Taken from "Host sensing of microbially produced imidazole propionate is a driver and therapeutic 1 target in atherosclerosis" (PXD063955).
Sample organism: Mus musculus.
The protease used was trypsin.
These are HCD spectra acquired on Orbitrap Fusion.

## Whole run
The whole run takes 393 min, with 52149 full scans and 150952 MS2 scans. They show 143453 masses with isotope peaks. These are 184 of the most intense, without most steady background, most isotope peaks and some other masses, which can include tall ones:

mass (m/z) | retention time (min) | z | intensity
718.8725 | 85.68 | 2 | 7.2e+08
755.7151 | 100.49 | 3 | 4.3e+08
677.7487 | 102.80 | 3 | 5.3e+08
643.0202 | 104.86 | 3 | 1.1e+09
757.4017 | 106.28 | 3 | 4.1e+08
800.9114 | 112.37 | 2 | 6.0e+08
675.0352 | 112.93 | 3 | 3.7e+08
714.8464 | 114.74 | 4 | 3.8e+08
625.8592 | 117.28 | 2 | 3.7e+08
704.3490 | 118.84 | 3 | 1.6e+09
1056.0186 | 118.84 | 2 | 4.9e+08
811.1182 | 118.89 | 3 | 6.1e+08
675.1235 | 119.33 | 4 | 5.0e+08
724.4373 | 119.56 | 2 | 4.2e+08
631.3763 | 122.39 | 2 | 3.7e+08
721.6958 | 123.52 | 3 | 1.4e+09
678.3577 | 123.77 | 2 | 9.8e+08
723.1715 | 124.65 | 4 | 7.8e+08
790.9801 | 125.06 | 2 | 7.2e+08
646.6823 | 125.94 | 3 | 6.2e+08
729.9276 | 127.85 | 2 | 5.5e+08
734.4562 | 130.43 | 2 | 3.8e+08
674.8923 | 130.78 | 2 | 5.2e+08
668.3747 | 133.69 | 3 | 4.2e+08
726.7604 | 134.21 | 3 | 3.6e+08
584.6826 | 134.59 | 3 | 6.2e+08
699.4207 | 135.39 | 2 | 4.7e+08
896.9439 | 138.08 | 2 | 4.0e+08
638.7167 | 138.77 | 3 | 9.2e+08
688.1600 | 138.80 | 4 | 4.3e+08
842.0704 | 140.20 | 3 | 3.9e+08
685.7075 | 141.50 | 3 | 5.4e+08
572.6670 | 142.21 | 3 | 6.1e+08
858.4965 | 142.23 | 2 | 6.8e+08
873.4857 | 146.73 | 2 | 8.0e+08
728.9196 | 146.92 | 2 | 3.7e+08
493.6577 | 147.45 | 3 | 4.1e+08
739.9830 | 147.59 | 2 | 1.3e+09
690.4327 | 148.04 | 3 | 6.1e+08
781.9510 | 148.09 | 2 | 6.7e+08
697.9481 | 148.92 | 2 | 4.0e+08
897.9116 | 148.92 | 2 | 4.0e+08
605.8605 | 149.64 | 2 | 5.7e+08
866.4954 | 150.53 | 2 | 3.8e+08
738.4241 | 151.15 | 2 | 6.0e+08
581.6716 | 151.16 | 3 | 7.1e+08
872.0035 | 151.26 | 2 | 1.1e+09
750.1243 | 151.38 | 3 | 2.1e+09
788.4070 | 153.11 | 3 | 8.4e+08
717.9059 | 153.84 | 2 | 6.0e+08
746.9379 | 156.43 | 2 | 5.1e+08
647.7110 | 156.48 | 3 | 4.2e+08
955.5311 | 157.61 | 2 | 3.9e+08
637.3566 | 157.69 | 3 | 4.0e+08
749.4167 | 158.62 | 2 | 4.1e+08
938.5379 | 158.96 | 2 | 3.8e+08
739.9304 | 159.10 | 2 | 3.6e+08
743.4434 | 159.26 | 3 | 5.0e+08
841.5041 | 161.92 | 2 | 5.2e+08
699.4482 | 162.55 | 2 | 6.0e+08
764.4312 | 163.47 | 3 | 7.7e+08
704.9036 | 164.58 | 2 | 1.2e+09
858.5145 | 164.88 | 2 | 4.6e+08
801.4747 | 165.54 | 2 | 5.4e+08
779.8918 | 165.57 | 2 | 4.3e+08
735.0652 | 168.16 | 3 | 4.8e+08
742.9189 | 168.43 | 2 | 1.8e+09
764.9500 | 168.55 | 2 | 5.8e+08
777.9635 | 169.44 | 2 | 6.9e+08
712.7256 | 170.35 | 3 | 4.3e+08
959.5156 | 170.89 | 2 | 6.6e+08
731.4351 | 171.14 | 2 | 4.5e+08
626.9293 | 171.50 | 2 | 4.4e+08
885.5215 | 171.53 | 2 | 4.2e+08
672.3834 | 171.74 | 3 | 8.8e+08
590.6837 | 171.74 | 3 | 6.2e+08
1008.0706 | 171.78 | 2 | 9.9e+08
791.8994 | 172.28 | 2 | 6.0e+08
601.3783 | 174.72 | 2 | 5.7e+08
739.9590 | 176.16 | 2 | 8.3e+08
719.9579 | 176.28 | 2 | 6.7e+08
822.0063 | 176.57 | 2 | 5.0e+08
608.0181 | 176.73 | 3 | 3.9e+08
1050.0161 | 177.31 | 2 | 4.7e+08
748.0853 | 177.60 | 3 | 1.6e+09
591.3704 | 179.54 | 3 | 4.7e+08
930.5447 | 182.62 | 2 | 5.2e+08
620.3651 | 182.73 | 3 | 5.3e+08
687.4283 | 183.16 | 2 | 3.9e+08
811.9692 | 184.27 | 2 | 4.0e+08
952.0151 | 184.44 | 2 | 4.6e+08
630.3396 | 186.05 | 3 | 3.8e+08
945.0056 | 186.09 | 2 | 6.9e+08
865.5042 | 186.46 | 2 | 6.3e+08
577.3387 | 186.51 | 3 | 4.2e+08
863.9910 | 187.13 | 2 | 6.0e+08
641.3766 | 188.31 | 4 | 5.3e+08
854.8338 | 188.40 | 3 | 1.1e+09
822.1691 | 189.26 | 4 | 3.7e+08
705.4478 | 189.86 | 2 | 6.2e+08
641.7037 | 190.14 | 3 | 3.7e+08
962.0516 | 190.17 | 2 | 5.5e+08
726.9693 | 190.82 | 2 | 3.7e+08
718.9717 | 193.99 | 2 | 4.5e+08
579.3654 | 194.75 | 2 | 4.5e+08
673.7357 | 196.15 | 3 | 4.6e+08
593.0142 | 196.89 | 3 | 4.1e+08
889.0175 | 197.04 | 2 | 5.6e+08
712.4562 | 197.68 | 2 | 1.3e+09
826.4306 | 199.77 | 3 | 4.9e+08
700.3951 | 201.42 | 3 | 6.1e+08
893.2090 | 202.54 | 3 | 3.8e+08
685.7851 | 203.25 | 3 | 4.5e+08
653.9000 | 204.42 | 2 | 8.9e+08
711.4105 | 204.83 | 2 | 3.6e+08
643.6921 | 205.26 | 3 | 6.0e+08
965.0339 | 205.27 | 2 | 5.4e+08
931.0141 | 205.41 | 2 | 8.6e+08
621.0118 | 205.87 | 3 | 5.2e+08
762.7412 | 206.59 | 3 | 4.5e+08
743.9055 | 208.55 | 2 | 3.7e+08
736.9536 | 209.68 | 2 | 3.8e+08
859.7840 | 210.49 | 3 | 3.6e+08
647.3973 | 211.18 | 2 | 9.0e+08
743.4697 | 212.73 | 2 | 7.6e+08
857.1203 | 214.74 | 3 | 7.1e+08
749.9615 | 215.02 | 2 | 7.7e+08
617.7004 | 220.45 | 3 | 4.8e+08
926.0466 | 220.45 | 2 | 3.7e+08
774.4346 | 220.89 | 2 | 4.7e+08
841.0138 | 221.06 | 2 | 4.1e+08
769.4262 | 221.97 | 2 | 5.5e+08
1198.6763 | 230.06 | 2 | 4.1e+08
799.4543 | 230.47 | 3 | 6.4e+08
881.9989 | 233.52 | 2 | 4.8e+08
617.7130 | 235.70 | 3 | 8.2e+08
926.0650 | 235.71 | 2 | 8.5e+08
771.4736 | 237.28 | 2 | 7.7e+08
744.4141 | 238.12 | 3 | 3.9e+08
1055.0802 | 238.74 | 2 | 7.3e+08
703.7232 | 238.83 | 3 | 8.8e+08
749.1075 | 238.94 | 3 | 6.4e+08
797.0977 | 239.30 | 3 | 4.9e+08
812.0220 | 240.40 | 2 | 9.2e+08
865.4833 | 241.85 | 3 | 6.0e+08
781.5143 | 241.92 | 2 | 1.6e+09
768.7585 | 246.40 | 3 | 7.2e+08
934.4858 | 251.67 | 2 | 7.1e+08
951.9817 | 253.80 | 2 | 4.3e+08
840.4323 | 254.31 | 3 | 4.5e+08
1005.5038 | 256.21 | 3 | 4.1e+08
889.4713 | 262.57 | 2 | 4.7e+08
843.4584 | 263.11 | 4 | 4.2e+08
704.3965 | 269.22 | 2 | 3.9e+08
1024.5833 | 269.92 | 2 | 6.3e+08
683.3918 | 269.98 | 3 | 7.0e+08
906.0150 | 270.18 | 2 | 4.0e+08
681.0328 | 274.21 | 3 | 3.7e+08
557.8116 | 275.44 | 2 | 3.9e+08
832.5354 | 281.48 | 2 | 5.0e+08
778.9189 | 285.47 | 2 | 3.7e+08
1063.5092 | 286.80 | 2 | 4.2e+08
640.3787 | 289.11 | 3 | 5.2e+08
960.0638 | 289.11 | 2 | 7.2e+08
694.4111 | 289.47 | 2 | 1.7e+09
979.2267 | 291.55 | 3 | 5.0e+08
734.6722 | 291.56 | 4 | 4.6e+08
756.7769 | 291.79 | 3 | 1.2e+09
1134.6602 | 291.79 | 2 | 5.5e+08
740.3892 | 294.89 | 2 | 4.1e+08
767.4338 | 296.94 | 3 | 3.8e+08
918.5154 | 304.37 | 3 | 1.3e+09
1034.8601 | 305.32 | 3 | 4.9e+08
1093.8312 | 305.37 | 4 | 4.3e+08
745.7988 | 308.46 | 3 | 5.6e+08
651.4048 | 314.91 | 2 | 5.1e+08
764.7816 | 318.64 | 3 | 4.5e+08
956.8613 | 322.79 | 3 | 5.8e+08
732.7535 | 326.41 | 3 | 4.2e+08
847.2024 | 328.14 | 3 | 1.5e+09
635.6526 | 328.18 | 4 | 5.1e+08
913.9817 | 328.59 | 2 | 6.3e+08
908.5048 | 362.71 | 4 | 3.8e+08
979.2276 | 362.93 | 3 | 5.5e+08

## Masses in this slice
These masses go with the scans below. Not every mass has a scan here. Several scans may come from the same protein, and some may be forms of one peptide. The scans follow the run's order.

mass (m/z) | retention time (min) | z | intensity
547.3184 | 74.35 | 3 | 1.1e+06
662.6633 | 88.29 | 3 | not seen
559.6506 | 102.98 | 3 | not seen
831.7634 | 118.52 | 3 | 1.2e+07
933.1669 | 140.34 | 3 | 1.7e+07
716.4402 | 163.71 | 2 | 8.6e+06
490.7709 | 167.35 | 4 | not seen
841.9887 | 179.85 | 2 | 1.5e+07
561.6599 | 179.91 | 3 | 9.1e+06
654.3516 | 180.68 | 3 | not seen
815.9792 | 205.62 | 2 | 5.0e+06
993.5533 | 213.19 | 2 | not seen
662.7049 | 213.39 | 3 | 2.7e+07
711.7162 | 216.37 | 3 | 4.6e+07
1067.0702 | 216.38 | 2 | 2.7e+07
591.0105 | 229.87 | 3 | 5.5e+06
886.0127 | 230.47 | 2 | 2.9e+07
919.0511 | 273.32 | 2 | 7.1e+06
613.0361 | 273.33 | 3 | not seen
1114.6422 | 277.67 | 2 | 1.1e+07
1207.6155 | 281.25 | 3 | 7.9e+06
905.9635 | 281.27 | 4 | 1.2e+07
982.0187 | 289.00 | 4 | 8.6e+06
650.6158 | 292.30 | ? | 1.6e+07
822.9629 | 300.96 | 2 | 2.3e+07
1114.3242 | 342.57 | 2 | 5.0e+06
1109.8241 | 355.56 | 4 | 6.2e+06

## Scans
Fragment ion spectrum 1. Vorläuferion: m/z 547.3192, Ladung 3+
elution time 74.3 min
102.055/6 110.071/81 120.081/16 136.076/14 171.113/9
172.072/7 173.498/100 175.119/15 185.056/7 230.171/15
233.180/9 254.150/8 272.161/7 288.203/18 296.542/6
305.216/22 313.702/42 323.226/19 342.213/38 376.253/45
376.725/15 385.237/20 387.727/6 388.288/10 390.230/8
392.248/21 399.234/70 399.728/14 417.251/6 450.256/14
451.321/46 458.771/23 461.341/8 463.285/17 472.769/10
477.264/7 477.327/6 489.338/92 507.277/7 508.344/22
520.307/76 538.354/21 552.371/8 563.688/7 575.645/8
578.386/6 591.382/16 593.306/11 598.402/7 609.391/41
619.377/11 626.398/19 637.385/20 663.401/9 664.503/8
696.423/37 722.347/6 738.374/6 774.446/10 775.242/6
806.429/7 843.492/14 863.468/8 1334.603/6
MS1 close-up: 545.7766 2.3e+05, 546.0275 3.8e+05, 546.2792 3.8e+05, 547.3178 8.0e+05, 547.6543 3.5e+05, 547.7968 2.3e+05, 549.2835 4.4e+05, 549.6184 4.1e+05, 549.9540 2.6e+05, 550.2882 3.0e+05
Annotated peaks: {"y1 +K(tmtpro)": 451.32, "y2 +T": 552.37, "y3 +G": 609.39, "y4 +S": 696.42, "y5 +F": 843.49, "b1 +(tmtpro)-A": 376.25, "b2 +I": 489.34, "b3 +H": 626.40, "b3++": 313.70, "b4++ +G": 342.21, "b5++ +N": 399.23, "b6++ +F": 472.77, "y3-H2O": 591.38, "b5-H2O++": 390.23, "b7-H2O++": 507.28, "a2": 461.34, "a3": 598.40, "int. GN": 172.07, "imm. H": 110.07, "imm. F": 120.08, "tag ion": 305.22}
Possible sequences: {"(tmtpro)-AIHGNFSGTK(tmtpro)": "high"}
Protein: Splicing factor 3B subunit 3 (Sf3b3, Q921M3)

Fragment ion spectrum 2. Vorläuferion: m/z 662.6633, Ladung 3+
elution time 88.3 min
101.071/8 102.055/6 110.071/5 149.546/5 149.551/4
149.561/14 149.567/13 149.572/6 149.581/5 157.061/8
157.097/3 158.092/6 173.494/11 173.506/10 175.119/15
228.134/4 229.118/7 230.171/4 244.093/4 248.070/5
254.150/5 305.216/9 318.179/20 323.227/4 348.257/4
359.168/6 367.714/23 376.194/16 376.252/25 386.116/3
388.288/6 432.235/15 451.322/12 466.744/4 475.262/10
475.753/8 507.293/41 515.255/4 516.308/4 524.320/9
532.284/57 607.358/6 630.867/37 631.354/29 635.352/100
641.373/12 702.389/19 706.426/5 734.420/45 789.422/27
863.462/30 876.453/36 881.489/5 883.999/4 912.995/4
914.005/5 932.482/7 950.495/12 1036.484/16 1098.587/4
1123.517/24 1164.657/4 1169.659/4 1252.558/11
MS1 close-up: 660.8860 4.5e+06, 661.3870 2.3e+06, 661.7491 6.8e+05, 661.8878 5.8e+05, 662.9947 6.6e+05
Annotated peaks: {"y1 +R": 175.12, "y3 +SN": 376.19, "y4 +V": 475.26, "y5 +G": 532.28, "y6 +V": 631.35, "y7 +A": 702.39, "y8 +S": 789.42, "y9 +S": 876.45, "y10 +C(cam)": 1036.48, "y11 +S": 1123.52, "y12 +E": 1252.56, "b1 +(tmtpro)-A": 376.25, "b2 +M": 507.29, "b3 +Q": 635.35, "b4 +V": 734.42, "b5 +E": 863.46, "b6 +S": 950.50, "y1-NH3": 158.09, "y3-NH3": 359.17, "y5-NH3": 515.26, "b6-H2O": 932.48, "a1": 348.26, "a3": 607.36, "a4": 706.43, "int. VG": 157.10, "int. QV": 228.13, "int. VE": 229.12, "int. SC(cam)": 248.07, "imm. Q": 101.07, "imm. E": 102.06, "tag ion": 305.22}
Possible sequences: {"(tmtpro)-AMQVESC(cam)SSAVGVSNR": "high"}
Protein: Nuclear factor of activated T-cells 5 (Nfat5, Q9WV30)

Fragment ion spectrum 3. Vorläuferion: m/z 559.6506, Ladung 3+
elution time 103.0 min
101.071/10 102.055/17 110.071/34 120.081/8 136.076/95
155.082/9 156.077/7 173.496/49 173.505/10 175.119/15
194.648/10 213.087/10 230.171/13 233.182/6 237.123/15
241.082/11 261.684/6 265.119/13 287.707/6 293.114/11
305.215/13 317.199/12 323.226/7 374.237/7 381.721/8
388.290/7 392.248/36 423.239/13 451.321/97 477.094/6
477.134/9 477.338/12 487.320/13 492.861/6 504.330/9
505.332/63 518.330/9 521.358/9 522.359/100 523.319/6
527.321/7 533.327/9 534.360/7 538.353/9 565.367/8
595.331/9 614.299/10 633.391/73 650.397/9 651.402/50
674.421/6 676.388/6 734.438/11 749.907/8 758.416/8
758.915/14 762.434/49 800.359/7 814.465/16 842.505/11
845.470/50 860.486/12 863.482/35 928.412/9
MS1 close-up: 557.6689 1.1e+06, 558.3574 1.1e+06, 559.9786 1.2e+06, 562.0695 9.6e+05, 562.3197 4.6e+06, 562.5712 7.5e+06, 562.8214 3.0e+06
Annotated peaks: {"y1 +K(tmtpro)": 451.32, "y2 +A": 522.36, "y2++": 261.68, "y3 +E": 651.40, "y4 +Y": 814.47, "b1 +(tmtpro)-S": 392.25, "b2 +L": 505.33, "b3 +Q": 633.39, "b4 +E": 762.43, "b5 +T": 863.48, "y3-H2O++": 317.20, "b2-H2O": 487.32, "b5-H2O": 845.47, "a2": 477.34, "a4": 734.44, "int. TY-CO": 237.12, "int. TY": 265.12, "int. YE": 293.11, "imm. Q": 101.07, "imm. E": 102.06, "imm. Y": 136.08, "tag ion": 305.22}
Possible sequences: {"(tmtpro)-SLQETYEAK(tmtpro)": "high"}
Protein: Septin-11 (Septin11, Q8C1B7) (or a close relative)

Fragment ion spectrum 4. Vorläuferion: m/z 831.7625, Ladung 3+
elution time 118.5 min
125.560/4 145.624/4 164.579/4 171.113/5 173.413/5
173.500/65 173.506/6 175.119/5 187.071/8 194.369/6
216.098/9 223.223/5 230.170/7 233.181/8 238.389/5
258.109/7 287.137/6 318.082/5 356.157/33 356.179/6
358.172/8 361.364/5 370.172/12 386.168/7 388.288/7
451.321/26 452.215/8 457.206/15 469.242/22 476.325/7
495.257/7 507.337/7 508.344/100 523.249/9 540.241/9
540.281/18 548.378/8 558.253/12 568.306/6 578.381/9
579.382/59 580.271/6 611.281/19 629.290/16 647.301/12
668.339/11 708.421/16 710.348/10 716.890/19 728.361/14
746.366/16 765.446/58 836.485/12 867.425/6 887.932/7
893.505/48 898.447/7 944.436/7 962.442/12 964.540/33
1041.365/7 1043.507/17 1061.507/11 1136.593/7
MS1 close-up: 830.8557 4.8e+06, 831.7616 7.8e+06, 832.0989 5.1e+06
Annotated peaks: {"y1 +K(tmtpro)": 451.32, "y2 +G": 508.34, "y3 +A": 579.38, "y4 +E": 708.42, "y5 +G": 765.45, "y6 +A": 836.49, "y7 +G": 893.51, "y8 +A": 964.54, "y13++": 716.89, "b3 +SGA": 216.10, "b8": 647.30, "b9 +V": 746.37, "b11 +TD": 962.44, "b12 +V": 1061.51, "b5-H2O": 386.17, "b6-H2O": 457.21, "b7-H2O": 558.25, "b8-H2O": 629.29, "b9-H2O": 728.36, "b11-H2O": 944.44, "b12-H2O": 1043.51, "int. AV": 171.11, "int. GE": 187.07, "int. AGE": 258.11, "int. PSGN": 356.16, "int. PSGNL": 469.24, "int. PSGNLA": 540.28}
Possible sequences: {"SGASTATAVTDVPSGNLAGAGEAGK(tmtpro)": "high"}
Protein: Coronin-1B (Coro1b, Q9WUM3)

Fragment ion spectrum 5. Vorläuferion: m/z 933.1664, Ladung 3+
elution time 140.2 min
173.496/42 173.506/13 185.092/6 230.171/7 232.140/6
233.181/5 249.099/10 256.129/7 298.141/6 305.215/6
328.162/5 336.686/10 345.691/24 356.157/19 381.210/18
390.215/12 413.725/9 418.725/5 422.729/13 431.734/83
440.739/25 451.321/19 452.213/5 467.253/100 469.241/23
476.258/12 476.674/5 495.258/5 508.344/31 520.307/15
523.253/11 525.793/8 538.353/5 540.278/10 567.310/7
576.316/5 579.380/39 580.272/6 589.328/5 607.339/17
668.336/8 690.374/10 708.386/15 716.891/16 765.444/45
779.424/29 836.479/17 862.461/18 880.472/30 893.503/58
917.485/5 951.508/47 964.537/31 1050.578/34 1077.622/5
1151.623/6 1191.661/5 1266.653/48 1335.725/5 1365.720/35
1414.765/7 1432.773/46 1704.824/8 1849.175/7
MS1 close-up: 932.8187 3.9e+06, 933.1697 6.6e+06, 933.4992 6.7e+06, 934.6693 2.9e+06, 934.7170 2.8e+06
Against scan 4, the neutral mass is about 304.21 Da heavier. Shared peaks include scan 4's y1, y2, y3, y5, y6, y7, y8 and y13++. Shifted by that mass: scan 4's b3 to 520.31, b8 to 951.51, b9 to 1050.58, b11 to 1266.65, b12 to 1365.72.
Annotated peaks: {"y1 +K(tmtpro)": 451.32, "y2 +G": 508.34, "y3 +A": 579.38, "y5 +GE": 765.44, "y6 +A": 836.48, "y7 +G": 893.50, "y8 +A": 964.54, "y9 +L": 1077.62, "y10 +N": 1191.66, "y12 +SG": 1335.73, "y13 +P": 1432.77, "y13++": 716.89, "b3 +(tmtpro)-SGA": 520.31, "b4 +S": 607.34, "b5 +T": 708.39, "b6 +A": 779.42, "b7 +T": 880.47, "b8 +A": 951.51, "b9 +V": 1050.58, "b10 +T": 1151.62, "b11 +D": 1266.65, "b12 +V": 1365.72, "y13-H2O": 1414.77, "b4-H2O": 589.33, "b5-H2O": 690.37, "b7-H2O": 862.46, "int. PS": 185.09, "int. PSGN": 356.16, "int. PSGNL": 469.24, "int. PSGNLA": 540.28, "tag ion": 305.22}
Possible sequences: {"(tmtpro)-SGASTATAVTDVPSGNLAGAGEAGK(tmtpro)": "high"}
Protein: Coronin-1B (Coro1b, Q9WUM3)

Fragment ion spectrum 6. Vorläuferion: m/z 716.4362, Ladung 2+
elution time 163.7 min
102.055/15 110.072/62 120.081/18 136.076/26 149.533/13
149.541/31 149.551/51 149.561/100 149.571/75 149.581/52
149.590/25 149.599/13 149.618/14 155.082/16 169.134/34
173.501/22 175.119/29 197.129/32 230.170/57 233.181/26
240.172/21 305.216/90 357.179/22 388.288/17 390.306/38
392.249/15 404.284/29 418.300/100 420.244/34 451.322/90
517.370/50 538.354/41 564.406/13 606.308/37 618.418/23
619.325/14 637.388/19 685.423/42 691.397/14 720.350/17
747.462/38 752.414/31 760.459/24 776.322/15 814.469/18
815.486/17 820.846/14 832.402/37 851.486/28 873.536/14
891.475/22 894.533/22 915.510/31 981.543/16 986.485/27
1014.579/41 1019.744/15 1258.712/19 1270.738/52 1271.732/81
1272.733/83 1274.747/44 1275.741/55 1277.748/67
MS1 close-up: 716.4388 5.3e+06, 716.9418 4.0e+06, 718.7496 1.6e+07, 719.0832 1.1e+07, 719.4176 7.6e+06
Annotated peaks: {"y1 +K(tmtpro)": 451.32, "y2 +S": 538.35, "y3 +F": 685.42, "y4 +E": 814.47, "y5 +T": 915.51, "y6 +V": 1014.58, "b1 +(tmtpro)-L": 418.30, "b2 +V": 517.37, "b3 +T": 618.42, "b4 +E": 747.46, "b5 +F": 894.53, "a1": 390.31, "imm. E": 102.06, "imm. F": 120.08, "tag ion": 305.22}
Possible sequences: {"(tmtpro)-LVTEFSK(tmtpro)": "fairly high"}
Protein: RNA-binding protein NOB1 (Nob1, Q8BW10)

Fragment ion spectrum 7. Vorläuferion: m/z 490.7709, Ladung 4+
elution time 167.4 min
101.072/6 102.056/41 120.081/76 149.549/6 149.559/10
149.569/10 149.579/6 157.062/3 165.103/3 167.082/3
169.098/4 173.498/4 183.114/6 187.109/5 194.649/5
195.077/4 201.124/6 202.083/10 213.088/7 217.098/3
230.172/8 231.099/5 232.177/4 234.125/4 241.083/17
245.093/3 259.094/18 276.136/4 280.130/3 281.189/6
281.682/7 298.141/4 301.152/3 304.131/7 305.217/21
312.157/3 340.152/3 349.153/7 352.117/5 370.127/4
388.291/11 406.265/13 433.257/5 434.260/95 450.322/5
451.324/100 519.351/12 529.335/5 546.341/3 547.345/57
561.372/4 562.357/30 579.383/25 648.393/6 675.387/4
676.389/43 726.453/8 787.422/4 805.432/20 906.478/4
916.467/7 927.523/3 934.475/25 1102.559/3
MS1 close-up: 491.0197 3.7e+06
Annotated peaks: {"y1 +K(tmtpro)": 451.32, "y2 +Q": 579.38, "y3 +F": 726.45, "y5 +SN": 927.52, "b1 +(tmtpro)-E": 434.26, "b2 +L": 547.35, "b3 +E": 676.39, "b4 +E": 805.43, "b5 +E": 934.48, "y2-H2O": 561.37, "y2-NH3": 562.36, "y2-NH3++": 281.68, "b2-H2O": 529.34, "b4-H2O": 787.42, "b5-H2O": 916.47, "b7-H2O": 1102.56, "a1": 406.27, "a2": 519.35, "a3": 648.39, "a5": 906.48, "int. VS-H2O": 169.10, "int. VS": 187.11, "int. SN": 202.08, "int. EE-CO": 231.10, "int. EE-H2O": 241.08, "int. EE": 259.09, "int. FQ": 276.14, "int. VSN": 301.15, "int. SNF": 349.15, "imm. Q": 101.07, "imm. E": 102.06, "imm. F": 120.08, "tag ion": 305.22}
Possible sequences: {"(tmtpro)-ELEEEVSNFQK(tmtpro)": "high"}
Protein: Septin-11 (Septin11, Q8C1B7)

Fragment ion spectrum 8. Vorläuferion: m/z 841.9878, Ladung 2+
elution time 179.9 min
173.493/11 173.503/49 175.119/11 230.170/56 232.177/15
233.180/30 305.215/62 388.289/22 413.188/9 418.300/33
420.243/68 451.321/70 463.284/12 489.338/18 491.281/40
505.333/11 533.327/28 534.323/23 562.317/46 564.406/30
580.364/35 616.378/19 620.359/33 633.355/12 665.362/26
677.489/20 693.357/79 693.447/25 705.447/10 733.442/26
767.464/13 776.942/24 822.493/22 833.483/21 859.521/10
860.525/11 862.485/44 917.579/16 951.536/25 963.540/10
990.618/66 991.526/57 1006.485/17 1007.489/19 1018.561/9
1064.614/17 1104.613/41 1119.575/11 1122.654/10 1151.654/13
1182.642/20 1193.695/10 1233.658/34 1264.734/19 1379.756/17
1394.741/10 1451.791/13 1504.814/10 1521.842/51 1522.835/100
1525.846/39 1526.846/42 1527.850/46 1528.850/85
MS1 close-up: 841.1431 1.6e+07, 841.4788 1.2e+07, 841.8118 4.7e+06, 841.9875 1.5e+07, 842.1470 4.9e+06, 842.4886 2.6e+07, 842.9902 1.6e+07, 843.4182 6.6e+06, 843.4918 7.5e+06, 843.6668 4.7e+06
Annotated peaks: {"y2 +K(tmtpro)L": 564.41, "y3 +L": 677.49, "y6 +PSE": 990.62, "b2 +(tmtpro)-GE": 491.28, "b3 +A": 562.32, "b4 +M": 693.36, "b7 +PSE": 1006.49, "b8 +L": 1119.58, "a2": 463.28, "a3": 534.32, "a4": 665.36, "int. PSELK(tmtpro)": 859.52, "tag ion": 305.22, "int. PSELK(tmtpro) isotope": 860.53, "b7 isotope": 1007.49}
Possible sequences: {"(tmtpro)-GEAMPSELK(tmtpro)L": "fairly high"}
Protein: Glyoxylate reductase/hydroxypyruvate reductase (Grhpr, Q91Z53)

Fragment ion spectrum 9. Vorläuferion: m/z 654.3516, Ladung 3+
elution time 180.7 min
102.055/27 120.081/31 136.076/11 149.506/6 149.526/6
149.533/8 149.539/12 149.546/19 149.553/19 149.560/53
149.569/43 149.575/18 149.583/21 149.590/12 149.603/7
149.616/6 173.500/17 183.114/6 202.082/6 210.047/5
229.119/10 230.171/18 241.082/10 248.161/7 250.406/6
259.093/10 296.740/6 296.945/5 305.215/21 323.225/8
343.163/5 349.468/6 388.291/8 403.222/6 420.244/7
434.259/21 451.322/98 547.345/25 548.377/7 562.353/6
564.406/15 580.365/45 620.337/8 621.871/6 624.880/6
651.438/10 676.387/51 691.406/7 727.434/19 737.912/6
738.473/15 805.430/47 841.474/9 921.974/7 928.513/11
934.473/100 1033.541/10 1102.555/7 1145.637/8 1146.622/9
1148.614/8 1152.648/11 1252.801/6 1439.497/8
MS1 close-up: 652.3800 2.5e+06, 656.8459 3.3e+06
Relative to scan 7, the neutral mass is about 0.98 Da heavier. The peaks in common include scan 7's b1, b2, b3, b4, b5 and y1. Shifted by that mass: that scan's y2 to 580.37, y3 to 727.43, y5 to 928.51.
Annotated peaks: {"y1 +K(tmtpro)": 451.32, "y2 +Q(deam)": 580.37, "y3 +F": 727.43, "y4 +N": 841.47, "y5 +S": 928.51, "b1 +(tmtpro)-E": 434.26, "b2 +L": 547.35, "b3 +E": 676.39, "b4 +E": 805.43, "b5 +E": 934.47, "b6 +V": 1033.54, "y2-H2O": 562.35, "b7-H2O": 1102.56, "int. SN": 202.08, "int. EV": 229.12, "int. EE-H2O": 241.08, "int. EE": 259.09, "imm. E": 102.06, "imm. F": 120.08, "tag ion": 305.22}
Possible sequences: {"(tmtpro)-ELEEEVSNFQ(deam)K(tmtpro)": "high"}
Protein: Septin-11 (Septin11, Q8C1B7)

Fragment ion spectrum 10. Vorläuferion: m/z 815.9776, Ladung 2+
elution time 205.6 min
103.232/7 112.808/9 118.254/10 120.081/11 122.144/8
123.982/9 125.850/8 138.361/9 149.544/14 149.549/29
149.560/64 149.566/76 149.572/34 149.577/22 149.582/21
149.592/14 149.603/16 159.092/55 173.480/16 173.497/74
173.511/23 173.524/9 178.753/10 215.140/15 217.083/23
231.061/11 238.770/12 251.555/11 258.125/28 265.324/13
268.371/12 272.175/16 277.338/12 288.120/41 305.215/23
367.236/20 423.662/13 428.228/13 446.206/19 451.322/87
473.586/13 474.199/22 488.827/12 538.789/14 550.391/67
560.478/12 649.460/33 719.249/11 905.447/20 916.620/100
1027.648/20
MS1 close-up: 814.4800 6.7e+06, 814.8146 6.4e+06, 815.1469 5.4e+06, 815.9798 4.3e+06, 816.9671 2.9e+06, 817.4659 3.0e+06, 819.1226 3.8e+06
Annotated peaks: {"y1 +K(tmtpro)": 451.32, "y2 +V": 550.39, "y3 +V": 649.46, "y6 +PGI": 916.62, "b2 +TD": 217.08, "b3 +A": 288.12, "b4 +W": 474.20, "y7-NH3": 1027.65, "a4": 446.21, "int. PGIV": 367.24, "imm. W": 159.09, "tag ion": 305.22}
Possible sequences: {"TDAWLQPGIVVK(tmtpro)": "high"}
Protein: DNA/RNA-binding protein KIN17 (Kin, Q8K339)

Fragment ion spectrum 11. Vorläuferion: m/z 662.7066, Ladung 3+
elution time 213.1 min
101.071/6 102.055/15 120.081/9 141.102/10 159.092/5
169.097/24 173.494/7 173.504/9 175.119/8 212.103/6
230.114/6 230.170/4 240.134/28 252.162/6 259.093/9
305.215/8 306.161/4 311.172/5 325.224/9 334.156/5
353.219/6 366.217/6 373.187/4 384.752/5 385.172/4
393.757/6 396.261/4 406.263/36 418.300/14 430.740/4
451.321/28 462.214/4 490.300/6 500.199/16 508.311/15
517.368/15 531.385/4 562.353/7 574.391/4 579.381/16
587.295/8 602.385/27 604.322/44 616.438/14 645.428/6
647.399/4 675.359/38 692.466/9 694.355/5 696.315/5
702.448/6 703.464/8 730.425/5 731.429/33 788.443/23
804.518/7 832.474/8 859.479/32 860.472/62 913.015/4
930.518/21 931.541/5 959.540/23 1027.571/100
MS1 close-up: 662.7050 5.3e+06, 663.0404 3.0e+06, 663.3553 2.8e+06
Annotated peaks: {"y1 +R": 175.12, "y5": 604.32, "y6 +A": 675.36, "y7 +I": 788.44, "y8 +A": 859.48, "y9 +A": 930.52, "y10 +P": 1027.57, "b1 +(tmtpro)-T": 406.26, "b3 +PV": 602.39, "b4 +E": 731.43, "b5 +E": 860.47, "b6 +V": 959.54, "y5-NH3": 587.30, "a3": 574.39, "a5": 832.47, "a6": 931.54, "int. PA-CO": 141.10, "int. PA": 169.10, "int. PAA": 240.13, "int. EE": 259.09, "int. PAAI": 353.22, "int. PFQ": 373.19, "imm. Q": 101.07, "imm. E": 102.06, "imm. F": 120.08, "tag ion": 305.22}
Possible sequences: {"(tmtpro)-TPVEEVPAAIAPFQGR": "high"}
Protein: Splicing factor 3B subunit 3 (Sf3b3, Q921M3)

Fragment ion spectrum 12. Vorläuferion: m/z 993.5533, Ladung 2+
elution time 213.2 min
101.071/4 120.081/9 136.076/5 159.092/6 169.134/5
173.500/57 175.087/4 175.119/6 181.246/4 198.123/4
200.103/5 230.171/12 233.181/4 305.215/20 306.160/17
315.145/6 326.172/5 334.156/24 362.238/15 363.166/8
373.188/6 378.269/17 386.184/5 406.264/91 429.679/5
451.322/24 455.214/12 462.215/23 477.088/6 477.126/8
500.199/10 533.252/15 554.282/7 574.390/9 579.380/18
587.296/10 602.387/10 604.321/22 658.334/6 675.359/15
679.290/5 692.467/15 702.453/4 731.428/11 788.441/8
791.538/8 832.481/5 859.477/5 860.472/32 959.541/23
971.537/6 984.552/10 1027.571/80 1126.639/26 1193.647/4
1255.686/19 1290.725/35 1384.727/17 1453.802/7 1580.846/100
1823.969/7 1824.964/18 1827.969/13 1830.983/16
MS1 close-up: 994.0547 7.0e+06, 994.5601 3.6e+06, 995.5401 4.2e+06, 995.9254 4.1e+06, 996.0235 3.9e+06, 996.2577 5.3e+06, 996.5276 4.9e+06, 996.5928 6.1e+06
The same neutral mass as scan 11, at another charge and at about the same time. Recurring here: that scan's b5, b6, y1, y5, y6, y7, y8 and y10.
Annotated peaks: {"y1 +R": 175.12, "y5": 604.32, "y6 +A": 675.36, "y7 +I": 788.44, "y8 +A": 859.48, "y10 +PA": 1027.57, "y11 +V": 1126.64, "y12 +E": 1255.69, "y13 +E": 1384.73, "y15 +PV": 1580.85, "b1 +(tmtpro)-T": 406.26, "b3 +PV": 602.39, "b4 +E": 731.43, "b5 +E": 860.47, "b6 +V": 959.54, "y5-NH3": 587.30, "y6-NH3": 658.33, "a1": 378.27, "a3": 574.39, "a5": 832.48, "p-H2O++": 984.55, "int. PVE": 326.17, "int. PFQ": 373.19, "int. PVEE": 455.21, "int. PVEEV": 554.28, "imm. Q": 101.07, "imm. F": 120.08, "tag ion": 305.22}
Possible sequences: {"(tmtpro)-TPVEEVPAAIAPFQGR": "high"}
Protein: Splicing factor 3B subunit 3 (Sf3b3, Q921M3)

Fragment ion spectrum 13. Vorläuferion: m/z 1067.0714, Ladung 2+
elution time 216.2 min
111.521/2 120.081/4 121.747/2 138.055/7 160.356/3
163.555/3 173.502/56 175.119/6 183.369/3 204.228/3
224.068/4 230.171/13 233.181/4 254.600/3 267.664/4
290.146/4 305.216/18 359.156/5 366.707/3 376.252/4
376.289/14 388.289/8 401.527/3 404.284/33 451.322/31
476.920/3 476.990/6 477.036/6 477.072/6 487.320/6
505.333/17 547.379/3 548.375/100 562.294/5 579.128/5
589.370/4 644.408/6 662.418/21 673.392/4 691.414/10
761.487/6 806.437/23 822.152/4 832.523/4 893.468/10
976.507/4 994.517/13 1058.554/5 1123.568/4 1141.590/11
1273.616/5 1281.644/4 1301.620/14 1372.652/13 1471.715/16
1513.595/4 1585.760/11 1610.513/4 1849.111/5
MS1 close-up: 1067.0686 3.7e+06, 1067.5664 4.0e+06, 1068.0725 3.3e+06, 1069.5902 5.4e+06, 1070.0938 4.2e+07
Annotated peaks: {"y1 +K(tmtpro)": 451.32, "y2 +P": 548.38, "y3 +N": 662.42, "y4 +V": 761.49, "y5 +A": 832.52, "b1 +(tmtpro)-V": 404.28, "b2 +T": 505.33, "b3 +W": 691.41, "b4 +D": 806.44, "b5 +S": 893.47, "b6 +T": 994.52, "b7 +F": 1141.59, "b8 +C(cam)": 1301.62, "b9 +A": 1372.65, "b10 +V": 1471.72, "b11 +N": 1585.76, "y3-H2O": 644.41, "b2-H2O": 487.32, "b6-H2O": 976.51, "b7-H2O": 1123.57, "a1": 376.29, "p-NH3++": 1058.55, "imm. F": 120.08, "tag ion": 305.22}
Possible sequences: {"(tmtpro)-VTWDSTFC(cam)AVNPK(tmtpro)": "high"}
Protein: Coronin-1B (Coro1b, Q9WUM3)

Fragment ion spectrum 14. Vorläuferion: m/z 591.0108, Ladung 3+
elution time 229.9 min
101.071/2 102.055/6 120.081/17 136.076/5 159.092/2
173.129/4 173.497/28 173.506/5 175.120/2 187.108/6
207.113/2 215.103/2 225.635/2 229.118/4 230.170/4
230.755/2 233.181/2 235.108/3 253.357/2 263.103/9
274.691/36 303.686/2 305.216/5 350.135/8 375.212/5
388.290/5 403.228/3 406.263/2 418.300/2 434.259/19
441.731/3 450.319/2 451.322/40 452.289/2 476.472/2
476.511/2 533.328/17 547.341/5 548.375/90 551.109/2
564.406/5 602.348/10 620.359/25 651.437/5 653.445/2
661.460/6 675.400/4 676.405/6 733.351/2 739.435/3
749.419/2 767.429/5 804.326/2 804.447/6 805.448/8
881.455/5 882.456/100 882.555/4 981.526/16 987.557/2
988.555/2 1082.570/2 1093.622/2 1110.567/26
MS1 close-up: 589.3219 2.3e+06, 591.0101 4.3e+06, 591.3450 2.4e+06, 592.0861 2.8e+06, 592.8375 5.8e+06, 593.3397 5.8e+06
Annotated peaks: {"y1 +K(tmtpro)": 451.32, "y2 +P": 548.38, "y2++": 274.69, "y3 +L": 661.46, "b1 +(tmtpro)-E": 434.26, "b2 +V": 533.33, "b3 +S": 620.36, "b4 +F": 767.43, "b5 +D": 882.46, "b6 +V": 981.53, "b7 +E": 1110.57, "b3-H2O": 602.35, "b4-H2O": 749.42, "a1": 406.26, "a4": 739.44, "a7": 1082.57, "int. VS": 187.11, "int. SF-CO": 207.11, "int. DV": 215.10, "int. VE": 229.12, "int. SF": 235.11, "int. FD": 263.10, "int. SFD": 350.14, "imm. E": 102.06, "imm. F": 120.08, "tag ion": 305.22}
Possible sequences: {"(tmtpro)-EVSFDVELPK(tmtpro)": "high"}
Protein: Inter-alpha-trypsin inhibitor heavy chain H3 (Itih3, Q61704)

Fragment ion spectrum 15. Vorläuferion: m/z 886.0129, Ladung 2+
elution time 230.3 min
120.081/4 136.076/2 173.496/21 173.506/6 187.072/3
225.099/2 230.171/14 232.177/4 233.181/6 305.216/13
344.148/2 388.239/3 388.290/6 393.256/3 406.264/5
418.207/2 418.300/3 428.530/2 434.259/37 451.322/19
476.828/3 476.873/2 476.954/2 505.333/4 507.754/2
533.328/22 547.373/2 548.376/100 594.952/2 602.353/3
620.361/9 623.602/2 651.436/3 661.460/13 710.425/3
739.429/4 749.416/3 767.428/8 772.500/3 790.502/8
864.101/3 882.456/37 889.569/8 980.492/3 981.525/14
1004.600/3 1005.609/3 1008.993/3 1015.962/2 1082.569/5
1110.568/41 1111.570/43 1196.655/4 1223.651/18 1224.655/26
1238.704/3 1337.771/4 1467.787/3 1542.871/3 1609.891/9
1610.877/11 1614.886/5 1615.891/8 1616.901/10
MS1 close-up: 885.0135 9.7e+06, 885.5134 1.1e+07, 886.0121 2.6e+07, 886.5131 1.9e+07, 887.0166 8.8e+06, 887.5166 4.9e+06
The same neutral mass as scan 14, in a different charge state and at about the same time. Shared peaks include that scan's b3, b4, b5, b6, b7, y1, y2 and y3.
Annotated peaks: {"y1 +K(tmtpro)": 451.32, "y2 +P": 548.38, "y3 +L": 661.46, "y4 +E": 790.50, "y5 +V": 889.57, "y6 +D": 1004.60, "y8 +SF": 1238.70, "y9 +V": 1337.77, "b1 +(tmtpro)-E": 434.26, "b2 +V": 533.33, "b3 +S": 620.36, "b4 +F": 767.43, "b5 +D": 882.46, "b6 +V": 981.53, "b7 +E": 1110.57, "b8 +L": 1223.65, "y4-H2O": 772.50, "b3-H2O": 602.35, "b4-H2O": 749.42, "a1": 406.26, "a2": 505.33, "a4": 739.43, "a7": 1082.57, "int. DVE": 344.15, "imm. F": 120.08, "tag ion": 305.22, "y6 isotope": 1005.61, "b7 isotope": 1111.57, "b8 isotope": 1224.66}
Possible sequences: {"(tmtpro)-EVSFDVELPK(tmtpro)": "high"}
Protein: Inter-alpha-trypsin inhibitor heavy chain H3 (Itih3, Q61704)

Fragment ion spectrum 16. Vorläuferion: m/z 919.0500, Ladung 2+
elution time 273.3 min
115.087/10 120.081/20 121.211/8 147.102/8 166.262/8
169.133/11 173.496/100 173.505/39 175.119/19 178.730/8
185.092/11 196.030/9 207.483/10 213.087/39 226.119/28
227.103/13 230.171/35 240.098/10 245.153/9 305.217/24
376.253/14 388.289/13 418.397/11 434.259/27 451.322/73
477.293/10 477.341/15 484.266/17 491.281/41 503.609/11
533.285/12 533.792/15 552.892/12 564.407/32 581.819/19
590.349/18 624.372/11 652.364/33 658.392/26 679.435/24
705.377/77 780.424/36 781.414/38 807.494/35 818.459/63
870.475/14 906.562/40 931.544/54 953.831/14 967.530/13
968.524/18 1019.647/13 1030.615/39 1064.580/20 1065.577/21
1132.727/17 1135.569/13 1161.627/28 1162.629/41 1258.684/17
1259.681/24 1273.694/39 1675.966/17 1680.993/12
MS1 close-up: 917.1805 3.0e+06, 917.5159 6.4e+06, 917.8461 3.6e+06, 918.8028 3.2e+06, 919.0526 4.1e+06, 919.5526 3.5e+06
Annotated peaks: {"y1 +K(tmtpro)": 451.32, "y2 +L": 564.41, "y3 +D": 679.44, "y4 +Q": 807.49, "y5 +V": 906.56, "y6 +I": 1019.65, "y7 +L": 1132.73, "b1 +(tmtpro)-A": 376.25, "b2 +D": 491.28, "b3 +V": 590.35, "b4 +D": 705.38, "b5 +L": 818.46, "b6 +I": 931.54, "b7 +V": 1030.62, "b9 +QD": 1273.69, "tag ion": 305.22}
Possible sequences: {"(tmtpro)-ADVDLIVQDLK(tmtpro)": "high"}
Protein: Selenocysteine lyase (Scly, Q9JLI6)

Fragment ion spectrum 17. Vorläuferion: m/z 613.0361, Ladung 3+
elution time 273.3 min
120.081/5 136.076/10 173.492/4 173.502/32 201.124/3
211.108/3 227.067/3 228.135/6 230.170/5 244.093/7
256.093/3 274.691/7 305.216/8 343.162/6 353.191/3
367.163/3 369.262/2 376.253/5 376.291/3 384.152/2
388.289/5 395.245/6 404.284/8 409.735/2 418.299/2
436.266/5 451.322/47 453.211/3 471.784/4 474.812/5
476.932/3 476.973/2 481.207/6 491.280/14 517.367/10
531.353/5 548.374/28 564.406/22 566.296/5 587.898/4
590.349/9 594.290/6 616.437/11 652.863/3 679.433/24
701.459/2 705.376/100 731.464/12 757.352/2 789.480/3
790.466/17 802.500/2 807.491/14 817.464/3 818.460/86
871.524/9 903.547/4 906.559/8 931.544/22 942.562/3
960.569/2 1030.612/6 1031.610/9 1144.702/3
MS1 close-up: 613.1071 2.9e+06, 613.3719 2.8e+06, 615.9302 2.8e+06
The same neutral mass as scan 16, in a different charge state and at about the same time. Recurring here: scan 16's b5, b6, b7, y1, y2, y3, y4 and y5.
Annotated peaks: {"y1 +K(tmtpro)": 451.32, "y2 +L": 564.41, "y3 +D": 679.43, "y4 +Q": 807.49, "y5 +V": 906.56, "b1 +(tmtpro)-A": 376.25, "b2 +D": 491.28, "b3 +V": 590.35, "b4 +D": 705.38, "b5 +L": 818.46, "b6 +I": 931.54, "b7 +V": 1030.61, "y4-H2O": 789.48, "y4-NH3": 790.47, "y4-H2O++": 395.25, "a6": 903.55, "int. VQ": 228.14, "int. QD": 244.09, "int. VQD": 343.16, "tag ion": 305.22}
Possible sequences: {"(tmtpro)-ADVDLIVQDLK(tmtpro)": "high"}
Protein: Selenocysteine lyase (Scly, Q9JLI6)

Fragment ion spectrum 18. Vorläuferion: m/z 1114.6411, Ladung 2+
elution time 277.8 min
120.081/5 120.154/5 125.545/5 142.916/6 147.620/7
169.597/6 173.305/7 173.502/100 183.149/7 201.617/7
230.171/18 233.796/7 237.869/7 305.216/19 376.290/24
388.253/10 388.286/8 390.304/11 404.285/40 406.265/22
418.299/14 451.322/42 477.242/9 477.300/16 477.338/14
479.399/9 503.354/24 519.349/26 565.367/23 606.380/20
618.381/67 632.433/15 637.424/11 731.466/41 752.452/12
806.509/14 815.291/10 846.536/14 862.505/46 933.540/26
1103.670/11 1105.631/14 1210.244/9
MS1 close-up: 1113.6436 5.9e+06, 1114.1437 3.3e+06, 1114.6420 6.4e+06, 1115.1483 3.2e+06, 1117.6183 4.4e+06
Annotated peaks: {"y1 +K(tmtpro)": 451.32, "y2 +N": 565.37, "y4 +QI": 806.51, "b1 +(tmtpro)-L": 418.30, "b2 +T": 519.35, "b3 +I": 632.43, "b5 +VD": 846.54, "b8 +TVG": 1103.67, "a1": 390.30, "imm. F": 120.08, "tag ion": 305.22}
Possible sequences: {"(tmtpro)-LTIVDTVGFGDQINK(tmtpro)": "high"}
Protein: Septin-11 (Septin11, Q8C1B7)

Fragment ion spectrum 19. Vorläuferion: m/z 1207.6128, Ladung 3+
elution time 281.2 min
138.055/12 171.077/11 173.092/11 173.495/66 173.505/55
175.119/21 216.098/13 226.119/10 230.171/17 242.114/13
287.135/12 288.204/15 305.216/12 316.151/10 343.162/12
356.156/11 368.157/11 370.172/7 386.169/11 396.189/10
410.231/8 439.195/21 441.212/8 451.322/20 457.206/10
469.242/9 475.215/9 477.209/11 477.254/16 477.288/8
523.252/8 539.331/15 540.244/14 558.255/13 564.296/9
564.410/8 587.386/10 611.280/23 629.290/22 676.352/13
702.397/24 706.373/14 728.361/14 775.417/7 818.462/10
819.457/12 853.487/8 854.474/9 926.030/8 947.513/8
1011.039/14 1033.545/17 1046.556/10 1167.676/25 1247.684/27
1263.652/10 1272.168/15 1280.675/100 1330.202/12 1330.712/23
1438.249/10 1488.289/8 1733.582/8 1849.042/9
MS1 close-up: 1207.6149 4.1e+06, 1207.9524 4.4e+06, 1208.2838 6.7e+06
Annotated peaks: {"y1 +R": 175.12, "y2 +L": 288.20, "y5 +MQE": 676.35, "y6 +V": 775.42, "y11++": 818.46, "y16++": 1011.04, "y17++ +A": 1046.56, "y22++": 1280.68, "y23++ +V": 1330.20, "y25++ +TD": 1438.25, "b3 +SGA": 216.10, "b6 +STA": 475.22, "y22-NH3++": 1272.17, "b5-H2O": 386.17, "b6-H2O": 457.21, "b7-H2O": 558.26, "b8-H2O": 629.29, "b9-H2O": 728.36, "int. PSG": 242.11, "int. VTD": 316.15, "int. PSGN": 356.16, "int. PSGNL": 469.24, "tag ion": 305.22, "y23++ isotope": 1330.71}
Possible sequences: {"SGASTATAVTDVPSGNLAGAGEAGK(tmtpro)LEEVMQELR": "fairly high"}
Protein: Coronin-1B (Coro1b, Q9WUM3)

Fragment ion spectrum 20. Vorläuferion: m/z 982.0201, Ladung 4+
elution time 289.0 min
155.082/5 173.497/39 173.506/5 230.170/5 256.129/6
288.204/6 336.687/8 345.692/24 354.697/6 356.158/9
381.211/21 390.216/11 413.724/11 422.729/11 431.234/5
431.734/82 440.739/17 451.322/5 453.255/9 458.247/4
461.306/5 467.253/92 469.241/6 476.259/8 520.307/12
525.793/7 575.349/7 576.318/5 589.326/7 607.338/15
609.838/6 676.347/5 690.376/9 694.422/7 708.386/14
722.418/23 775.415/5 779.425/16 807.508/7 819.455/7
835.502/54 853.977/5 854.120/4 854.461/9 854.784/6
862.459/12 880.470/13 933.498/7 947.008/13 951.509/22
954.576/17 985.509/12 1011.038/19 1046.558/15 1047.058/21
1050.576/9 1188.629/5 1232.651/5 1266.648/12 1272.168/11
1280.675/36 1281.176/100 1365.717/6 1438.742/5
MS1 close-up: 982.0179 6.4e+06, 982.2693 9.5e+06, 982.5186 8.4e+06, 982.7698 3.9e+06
Relative to scan 19, this peptide measures about 304.23 Da heavier. Recurring here: scan 19's y2, y5, y6, y16++, y17++ and y22++.
Annotated peaks: {"y2 +LR": 288.20, "y5 +MQE": 676.35, "y6 +V": 775.42, "y12++": 853.98, "y14++ +GE": 947.01, "y16++ +GA": 1011.04, "y17++ +A": 1046.56, "y20++ +GNL": 1188.63, "y22++ +PS": 1280.68, "y22+++": 854.12, "b3 +(tmtpro)-SGA": 520.31, "b4 +S": 607.34, "b5 +T": 708.39, "b6 +A": 779.43, "b7 +T": 880.47, "b8 +A": 951.51, "b9 +V": 1050.58, "b11 +TD": 1266.65, "b12 +V": 1365.72, "y22-NH3++": 1272.17, "b4-H2O": 589.33, "b5-H2O": 690.38, "b7-H2O": 862.46, "b8-H2O": 933.50, "int. PSGN": 356.16, "int. PSGNL": 469.24, "y22+++ isotope": 854.46, "y17++ isotope": 1047.06, "y22++ isotope": 1281.18}
Possible sequences: {"(tmtpro)-SGASTATAVTDVPSGNLAGAGEAGK(tmtpro)LEEVMQELR": "high"}
Protein: Coronin-1B (Coro1b, Q9WUM3)

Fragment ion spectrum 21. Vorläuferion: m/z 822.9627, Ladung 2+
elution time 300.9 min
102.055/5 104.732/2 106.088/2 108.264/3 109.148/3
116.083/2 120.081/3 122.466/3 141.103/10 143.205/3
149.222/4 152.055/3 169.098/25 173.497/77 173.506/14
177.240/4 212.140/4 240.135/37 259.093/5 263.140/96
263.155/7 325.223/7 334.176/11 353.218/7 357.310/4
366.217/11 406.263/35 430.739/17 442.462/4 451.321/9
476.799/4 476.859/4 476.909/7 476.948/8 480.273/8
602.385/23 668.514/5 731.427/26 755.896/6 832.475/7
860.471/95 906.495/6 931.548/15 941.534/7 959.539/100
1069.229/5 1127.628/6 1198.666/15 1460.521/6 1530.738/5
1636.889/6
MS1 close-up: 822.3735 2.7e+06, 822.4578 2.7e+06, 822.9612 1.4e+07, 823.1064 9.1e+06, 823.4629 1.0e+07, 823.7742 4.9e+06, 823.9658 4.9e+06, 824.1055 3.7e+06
Against scan 12, the neutral mass is about 341.18 Da lighter. Shared peaks include that scan's b1, b3, b4, b5 and b6. Moved by the same mass: that scan's y5 to 263.14 (y2 here), y6 to 334.18 (y3 here).
Annotated peaks: {"y2 +PF": 263.14, "y3 +A": 334.18, "b1 +(tmtpro)-T": 406.26, "b3 +PV": 602.39, "b4 +E": 731.43, "b5 +E": 860.47, "b6 +V": 959.54, "b8 +PA": 1127.63, "b9 +A": 1198.67, "b6-H2O": 941.53, "a5": 832.48, "a6": 931.55, "int. PA-CO": 141.10, "int. PA": 169.10, "int. PAA": 240.14, "int. EE": 259.09, "int. PAAI": 353.22, "imm. E": 102.06, "imm. F": 120.08}
Possible sequences: {"(tmtpro)-TPVEEVPAAIAPF": "high"}
Protein: Splicing factor 3B subunit 3 (Sf3b3, Q921M3)

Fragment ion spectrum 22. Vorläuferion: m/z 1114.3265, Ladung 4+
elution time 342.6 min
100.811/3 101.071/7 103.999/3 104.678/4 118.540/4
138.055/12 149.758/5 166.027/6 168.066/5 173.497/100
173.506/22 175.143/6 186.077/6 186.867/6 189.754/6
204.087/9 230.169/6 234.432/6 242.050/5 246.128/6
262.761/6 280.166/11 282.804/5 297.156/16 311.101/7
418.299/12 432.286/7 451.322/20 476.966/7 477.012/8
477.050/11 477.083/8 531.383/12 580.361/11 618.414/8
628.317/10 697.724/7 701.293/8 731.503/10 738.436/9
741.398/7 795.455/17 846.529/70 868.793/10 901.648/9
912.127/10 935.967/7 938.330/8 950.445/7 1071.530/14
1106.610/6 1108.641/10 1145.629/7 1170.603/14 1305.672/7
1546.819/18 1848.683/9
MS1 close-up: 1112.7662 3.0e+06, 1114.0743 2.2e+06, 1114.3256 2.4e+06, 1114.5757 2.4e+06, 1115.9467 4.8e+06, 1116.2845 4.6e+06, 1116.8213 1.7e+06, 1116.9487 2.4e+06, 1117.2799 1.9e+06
Annotated peaks: {"y1 +K(tmtpro)": 451.32, "y2 +E": 580.36, "y4 +GT": 738.44, "y5 +G": 795.46, "y7 +EM(ox)": 1071.53, "y8 +V": 1170.60, "b1 +(tmtpro)-I": 418.30, "b2 +I": 531.38, "b3 +S": 618.41, "b4 +L": 731.50, "b5 +D": 846.53, "b8 +PSD": 1145.63, "b9 +C(cam)": 1305.67, "b11 +LQ": 1546.82, "y8-CH4SO": 1106.61, "int. PAQ": 297.16, "int. PLSMQA": 628.32, "int. PSDC(cam)LQ": 701.29, "imm. Q": 101.07}
Possible sequences: {"(tmtpro)-IISLDPSDC(cam)LQPLSMQALPAQPESLC(cam)IVEM(ox)GGTEK(tmtpro) as its M+2 isotope": "fairly high"}
Protein: Splicing factor 3B subunit 3 (Sf3b3, Q921M3)

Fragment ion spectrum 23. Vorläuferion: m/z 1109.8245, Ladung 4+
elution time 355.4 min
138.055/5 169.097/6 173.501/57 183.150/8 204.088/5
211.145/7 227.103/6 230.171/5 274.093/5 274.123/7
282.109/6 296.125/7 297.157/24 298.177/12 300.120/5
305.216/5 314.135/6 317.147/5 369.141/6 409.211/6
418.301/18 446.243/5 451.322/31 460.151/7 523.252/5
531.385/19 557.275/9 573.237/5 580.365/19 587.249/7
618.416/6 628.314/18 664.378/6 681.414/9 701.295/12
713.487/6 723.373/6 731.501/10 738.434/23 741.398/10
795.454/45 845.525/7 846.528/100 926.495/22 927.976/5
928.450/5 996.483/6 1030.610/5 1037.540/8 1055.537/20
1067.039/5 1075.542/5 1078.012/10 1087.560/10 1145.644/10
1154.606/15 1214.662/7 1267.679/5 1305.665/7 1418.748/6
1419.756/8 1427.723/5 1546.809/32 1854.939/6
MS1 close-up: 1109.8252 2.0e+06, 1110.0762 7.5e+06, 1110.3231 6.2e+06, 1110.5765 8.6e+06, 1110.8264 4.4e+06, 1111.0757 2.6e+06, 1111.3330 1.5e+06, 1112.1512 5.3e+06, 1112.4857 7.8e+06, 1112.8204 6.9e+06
Annotated peaks: {"y1 +K(tmtpro)": 451.32, "y2 +E": 580.37, "y3 +T": 681.41, "y4 +G": 738.43, "y5 +G": 795.45, "y6 +M": 926.50, "y7 +E": 1055.54, "y8 +V": 1154.61, "y9 +I": 1267.68, "y10 +C(cam)": 1427.72, "y17++": 1075.54, "b1 +(tmtpro)-I": 418.30, "b2 +I": 531.39, "b3 +S": 618.42, "b4 +L": 731.50, "b5 +D": 846.53, "b7 +PS": 1030.61, "b8 +D": 1145.64, "b9 +C(cam)": 1305.67, "b10 +L": 1418.75, "b11 +Q": 1546.81, "y3-NH3": 664.38, "y7-H2O": 1037.54, "y17-NH3++": 1067.04, "b4-H2O": 713.49, "int. PA": 169.10, "int. PL-CO": 183.15, "int. PL": 211.15, "int. PE": 227.10, "int. C(cam)L": 274.12, "int. DPS-H2O": 282.11, "int. PES-H2O": 296.13, "int. PAQ": 297.16, "int. PLS": 298.18, "int. DPS": 300.12, "int. PES": 314.14, "int. PSDC(cam)": 460.15, "int. PAQPE": 523.25, "int. PLSMQ": 557.28, "int. PSDC(cam)L": 573.24, "int. PESLC(cam)": 587.25, "int. PLSMQA": 628.31, "int. PSDC(cam)LQ": 701.30, "tag ion": 305.22, "b10 isotope": 1419.76}
Possible sequences: {"(tmtpro)-IISLDPSDC(cam)LQPLSMQALPAQPESLC(cam)IVEMGGTEK(tmtpro)": "high"}
Protein: Splicing factor 3B subunit 3 (Sf3b3, Q921M3)

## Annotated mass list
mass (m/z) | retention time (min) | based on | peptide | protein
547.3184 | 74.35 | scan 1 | (tmtpro)-AIHGNFSGTK(tmtpro) | Sf3b3
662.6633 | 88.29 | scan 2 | (tmtpro)-AMQVESC(cam)SSAVGVSNR | Nfat5
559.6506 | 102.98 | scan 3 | (tmtpro)-SLQETYEAK(tmtpro) | Septin11 (or a close relative)
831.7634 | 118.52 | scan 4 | SGASTATAVTDVPSGNLAGAGEAGK(tmtpro) | Coro1b
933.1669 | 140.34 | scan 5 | (tmtpro)-SGASTATAVTDVPSGNLAGAGEAGK(tmtpro) | Coro1b
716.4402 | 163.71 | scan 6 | (tmtpro)-LVTEFSK(tmtpro) | Nob1
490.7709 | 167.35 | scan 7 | (tmtpro)-ELEEEVSNFQK(tmtpro) | Septin11
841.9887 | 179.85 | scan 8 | (tmtpro)-GEAMPSELK(tmtpro)L | Grhpr
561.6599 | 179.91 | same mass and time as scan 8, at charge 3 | (tmtpro)-GEAMPSELK(tmtpro)L | Grhpr
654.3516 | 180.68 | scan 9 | (tmtpro)-ELEEEVSNFQ(deam)K(tmtpro) | Septin11
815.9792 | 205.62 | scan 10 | TDAWLQPGIVVK(tmtpro) | Kin
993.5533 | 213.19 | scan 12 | (tmtpro)-TPVEEVPAAIAPFQGR | Sf3b3
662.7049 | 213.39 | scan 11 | (tmtpro)-TPVEEVPAAIAPFQGR | Sf3b3
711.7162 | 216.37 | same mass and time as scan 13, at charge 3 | (tmtpro)-VTWDSTFC(cam)AVNPK(tmtpro) | Coro1b
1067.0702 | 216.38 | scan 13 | (tmtpro)-VTWDSTFC(cam)AVNPK(tmtpro) | Coro1b
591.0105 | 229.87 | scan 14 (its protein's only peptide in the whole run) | (tmtpro)-EVSFDVELPK(tmtpro) | Itih3 (rests on one peptide)
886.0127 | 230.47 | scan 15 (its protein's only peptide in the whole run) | (tmtpro)-EVSFDVELPK(tmtpro) | Itih3 (rests on one peptide)
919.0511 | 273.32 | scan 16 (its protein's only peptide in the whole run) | (tmtpro)-ADVDLIVQDLK(tmtpro) | Scly (rests on one peptide)
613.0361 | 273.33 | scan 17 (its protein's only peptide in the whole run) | (tmtpro)-ADVDLIVQDLK(tmtpro) | Scly (rests on one peptide)
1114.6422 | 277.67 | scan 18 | (tmtpro)-LTIVDTVGFGDQINK(tmtpro) | Septin11
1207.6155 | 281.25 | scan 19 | SGASTATAVTDVPSGNLAGAGEAGK(tmtpro)LEEVMQELR | Coro1b
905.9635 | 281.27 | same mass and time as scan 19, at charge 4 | SGASTATAVTDVPSGNLAGAGEAGK(tmtpro)LEEVMQELR | Coro1b
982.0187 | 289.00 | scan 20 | (tmtpro)-SGASTATAVTDVPSGNLAGAGEAGK(tmtpro)LEEVMQELR | Coro1b
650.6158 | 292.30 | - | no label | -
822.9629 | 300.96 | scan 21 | (tmtpro)-TPVEEVPAAIAPF | Sf3b3
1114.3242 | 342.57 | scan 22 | (tmtpro)-IISLDPSDC(cam)LQPLSMQALPAQPESLC(cam)IVEM(ox)GGTEK(tmtpro) as its M+2 isotope | Sf3b3
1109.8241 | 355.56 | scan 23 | (tmtpro)-IISLDPSDC(cam)LQPLSMQALPAQPESLC(cam)IVEMGGTEK(tmtpro) | Sf3b3

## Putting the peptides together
- Scans 1, 11, 12, 21, 22 and 23: 4 peptides of Splicing factor 3B subunit 3 (Sf3b3, Q921M3). These scans cover residues 17-26, 616-650 and 943-958 of its 1217 residues.
- Scans 3, 7, 9 and 18: 3 peptides of Septin-11 (Septin11, Q8C1B7). These scans cover residues 96-110, 318-326 and 387-397 of its 431 residues. 1 of the peptides could also come from a close relative.
- Scans 4, 5, 13, 19 and 20: 3 peptides of Coronin-1B (Coro1b, Q9WUM3). These scans cover residues 34-46 and 423-456 of its 484 residues.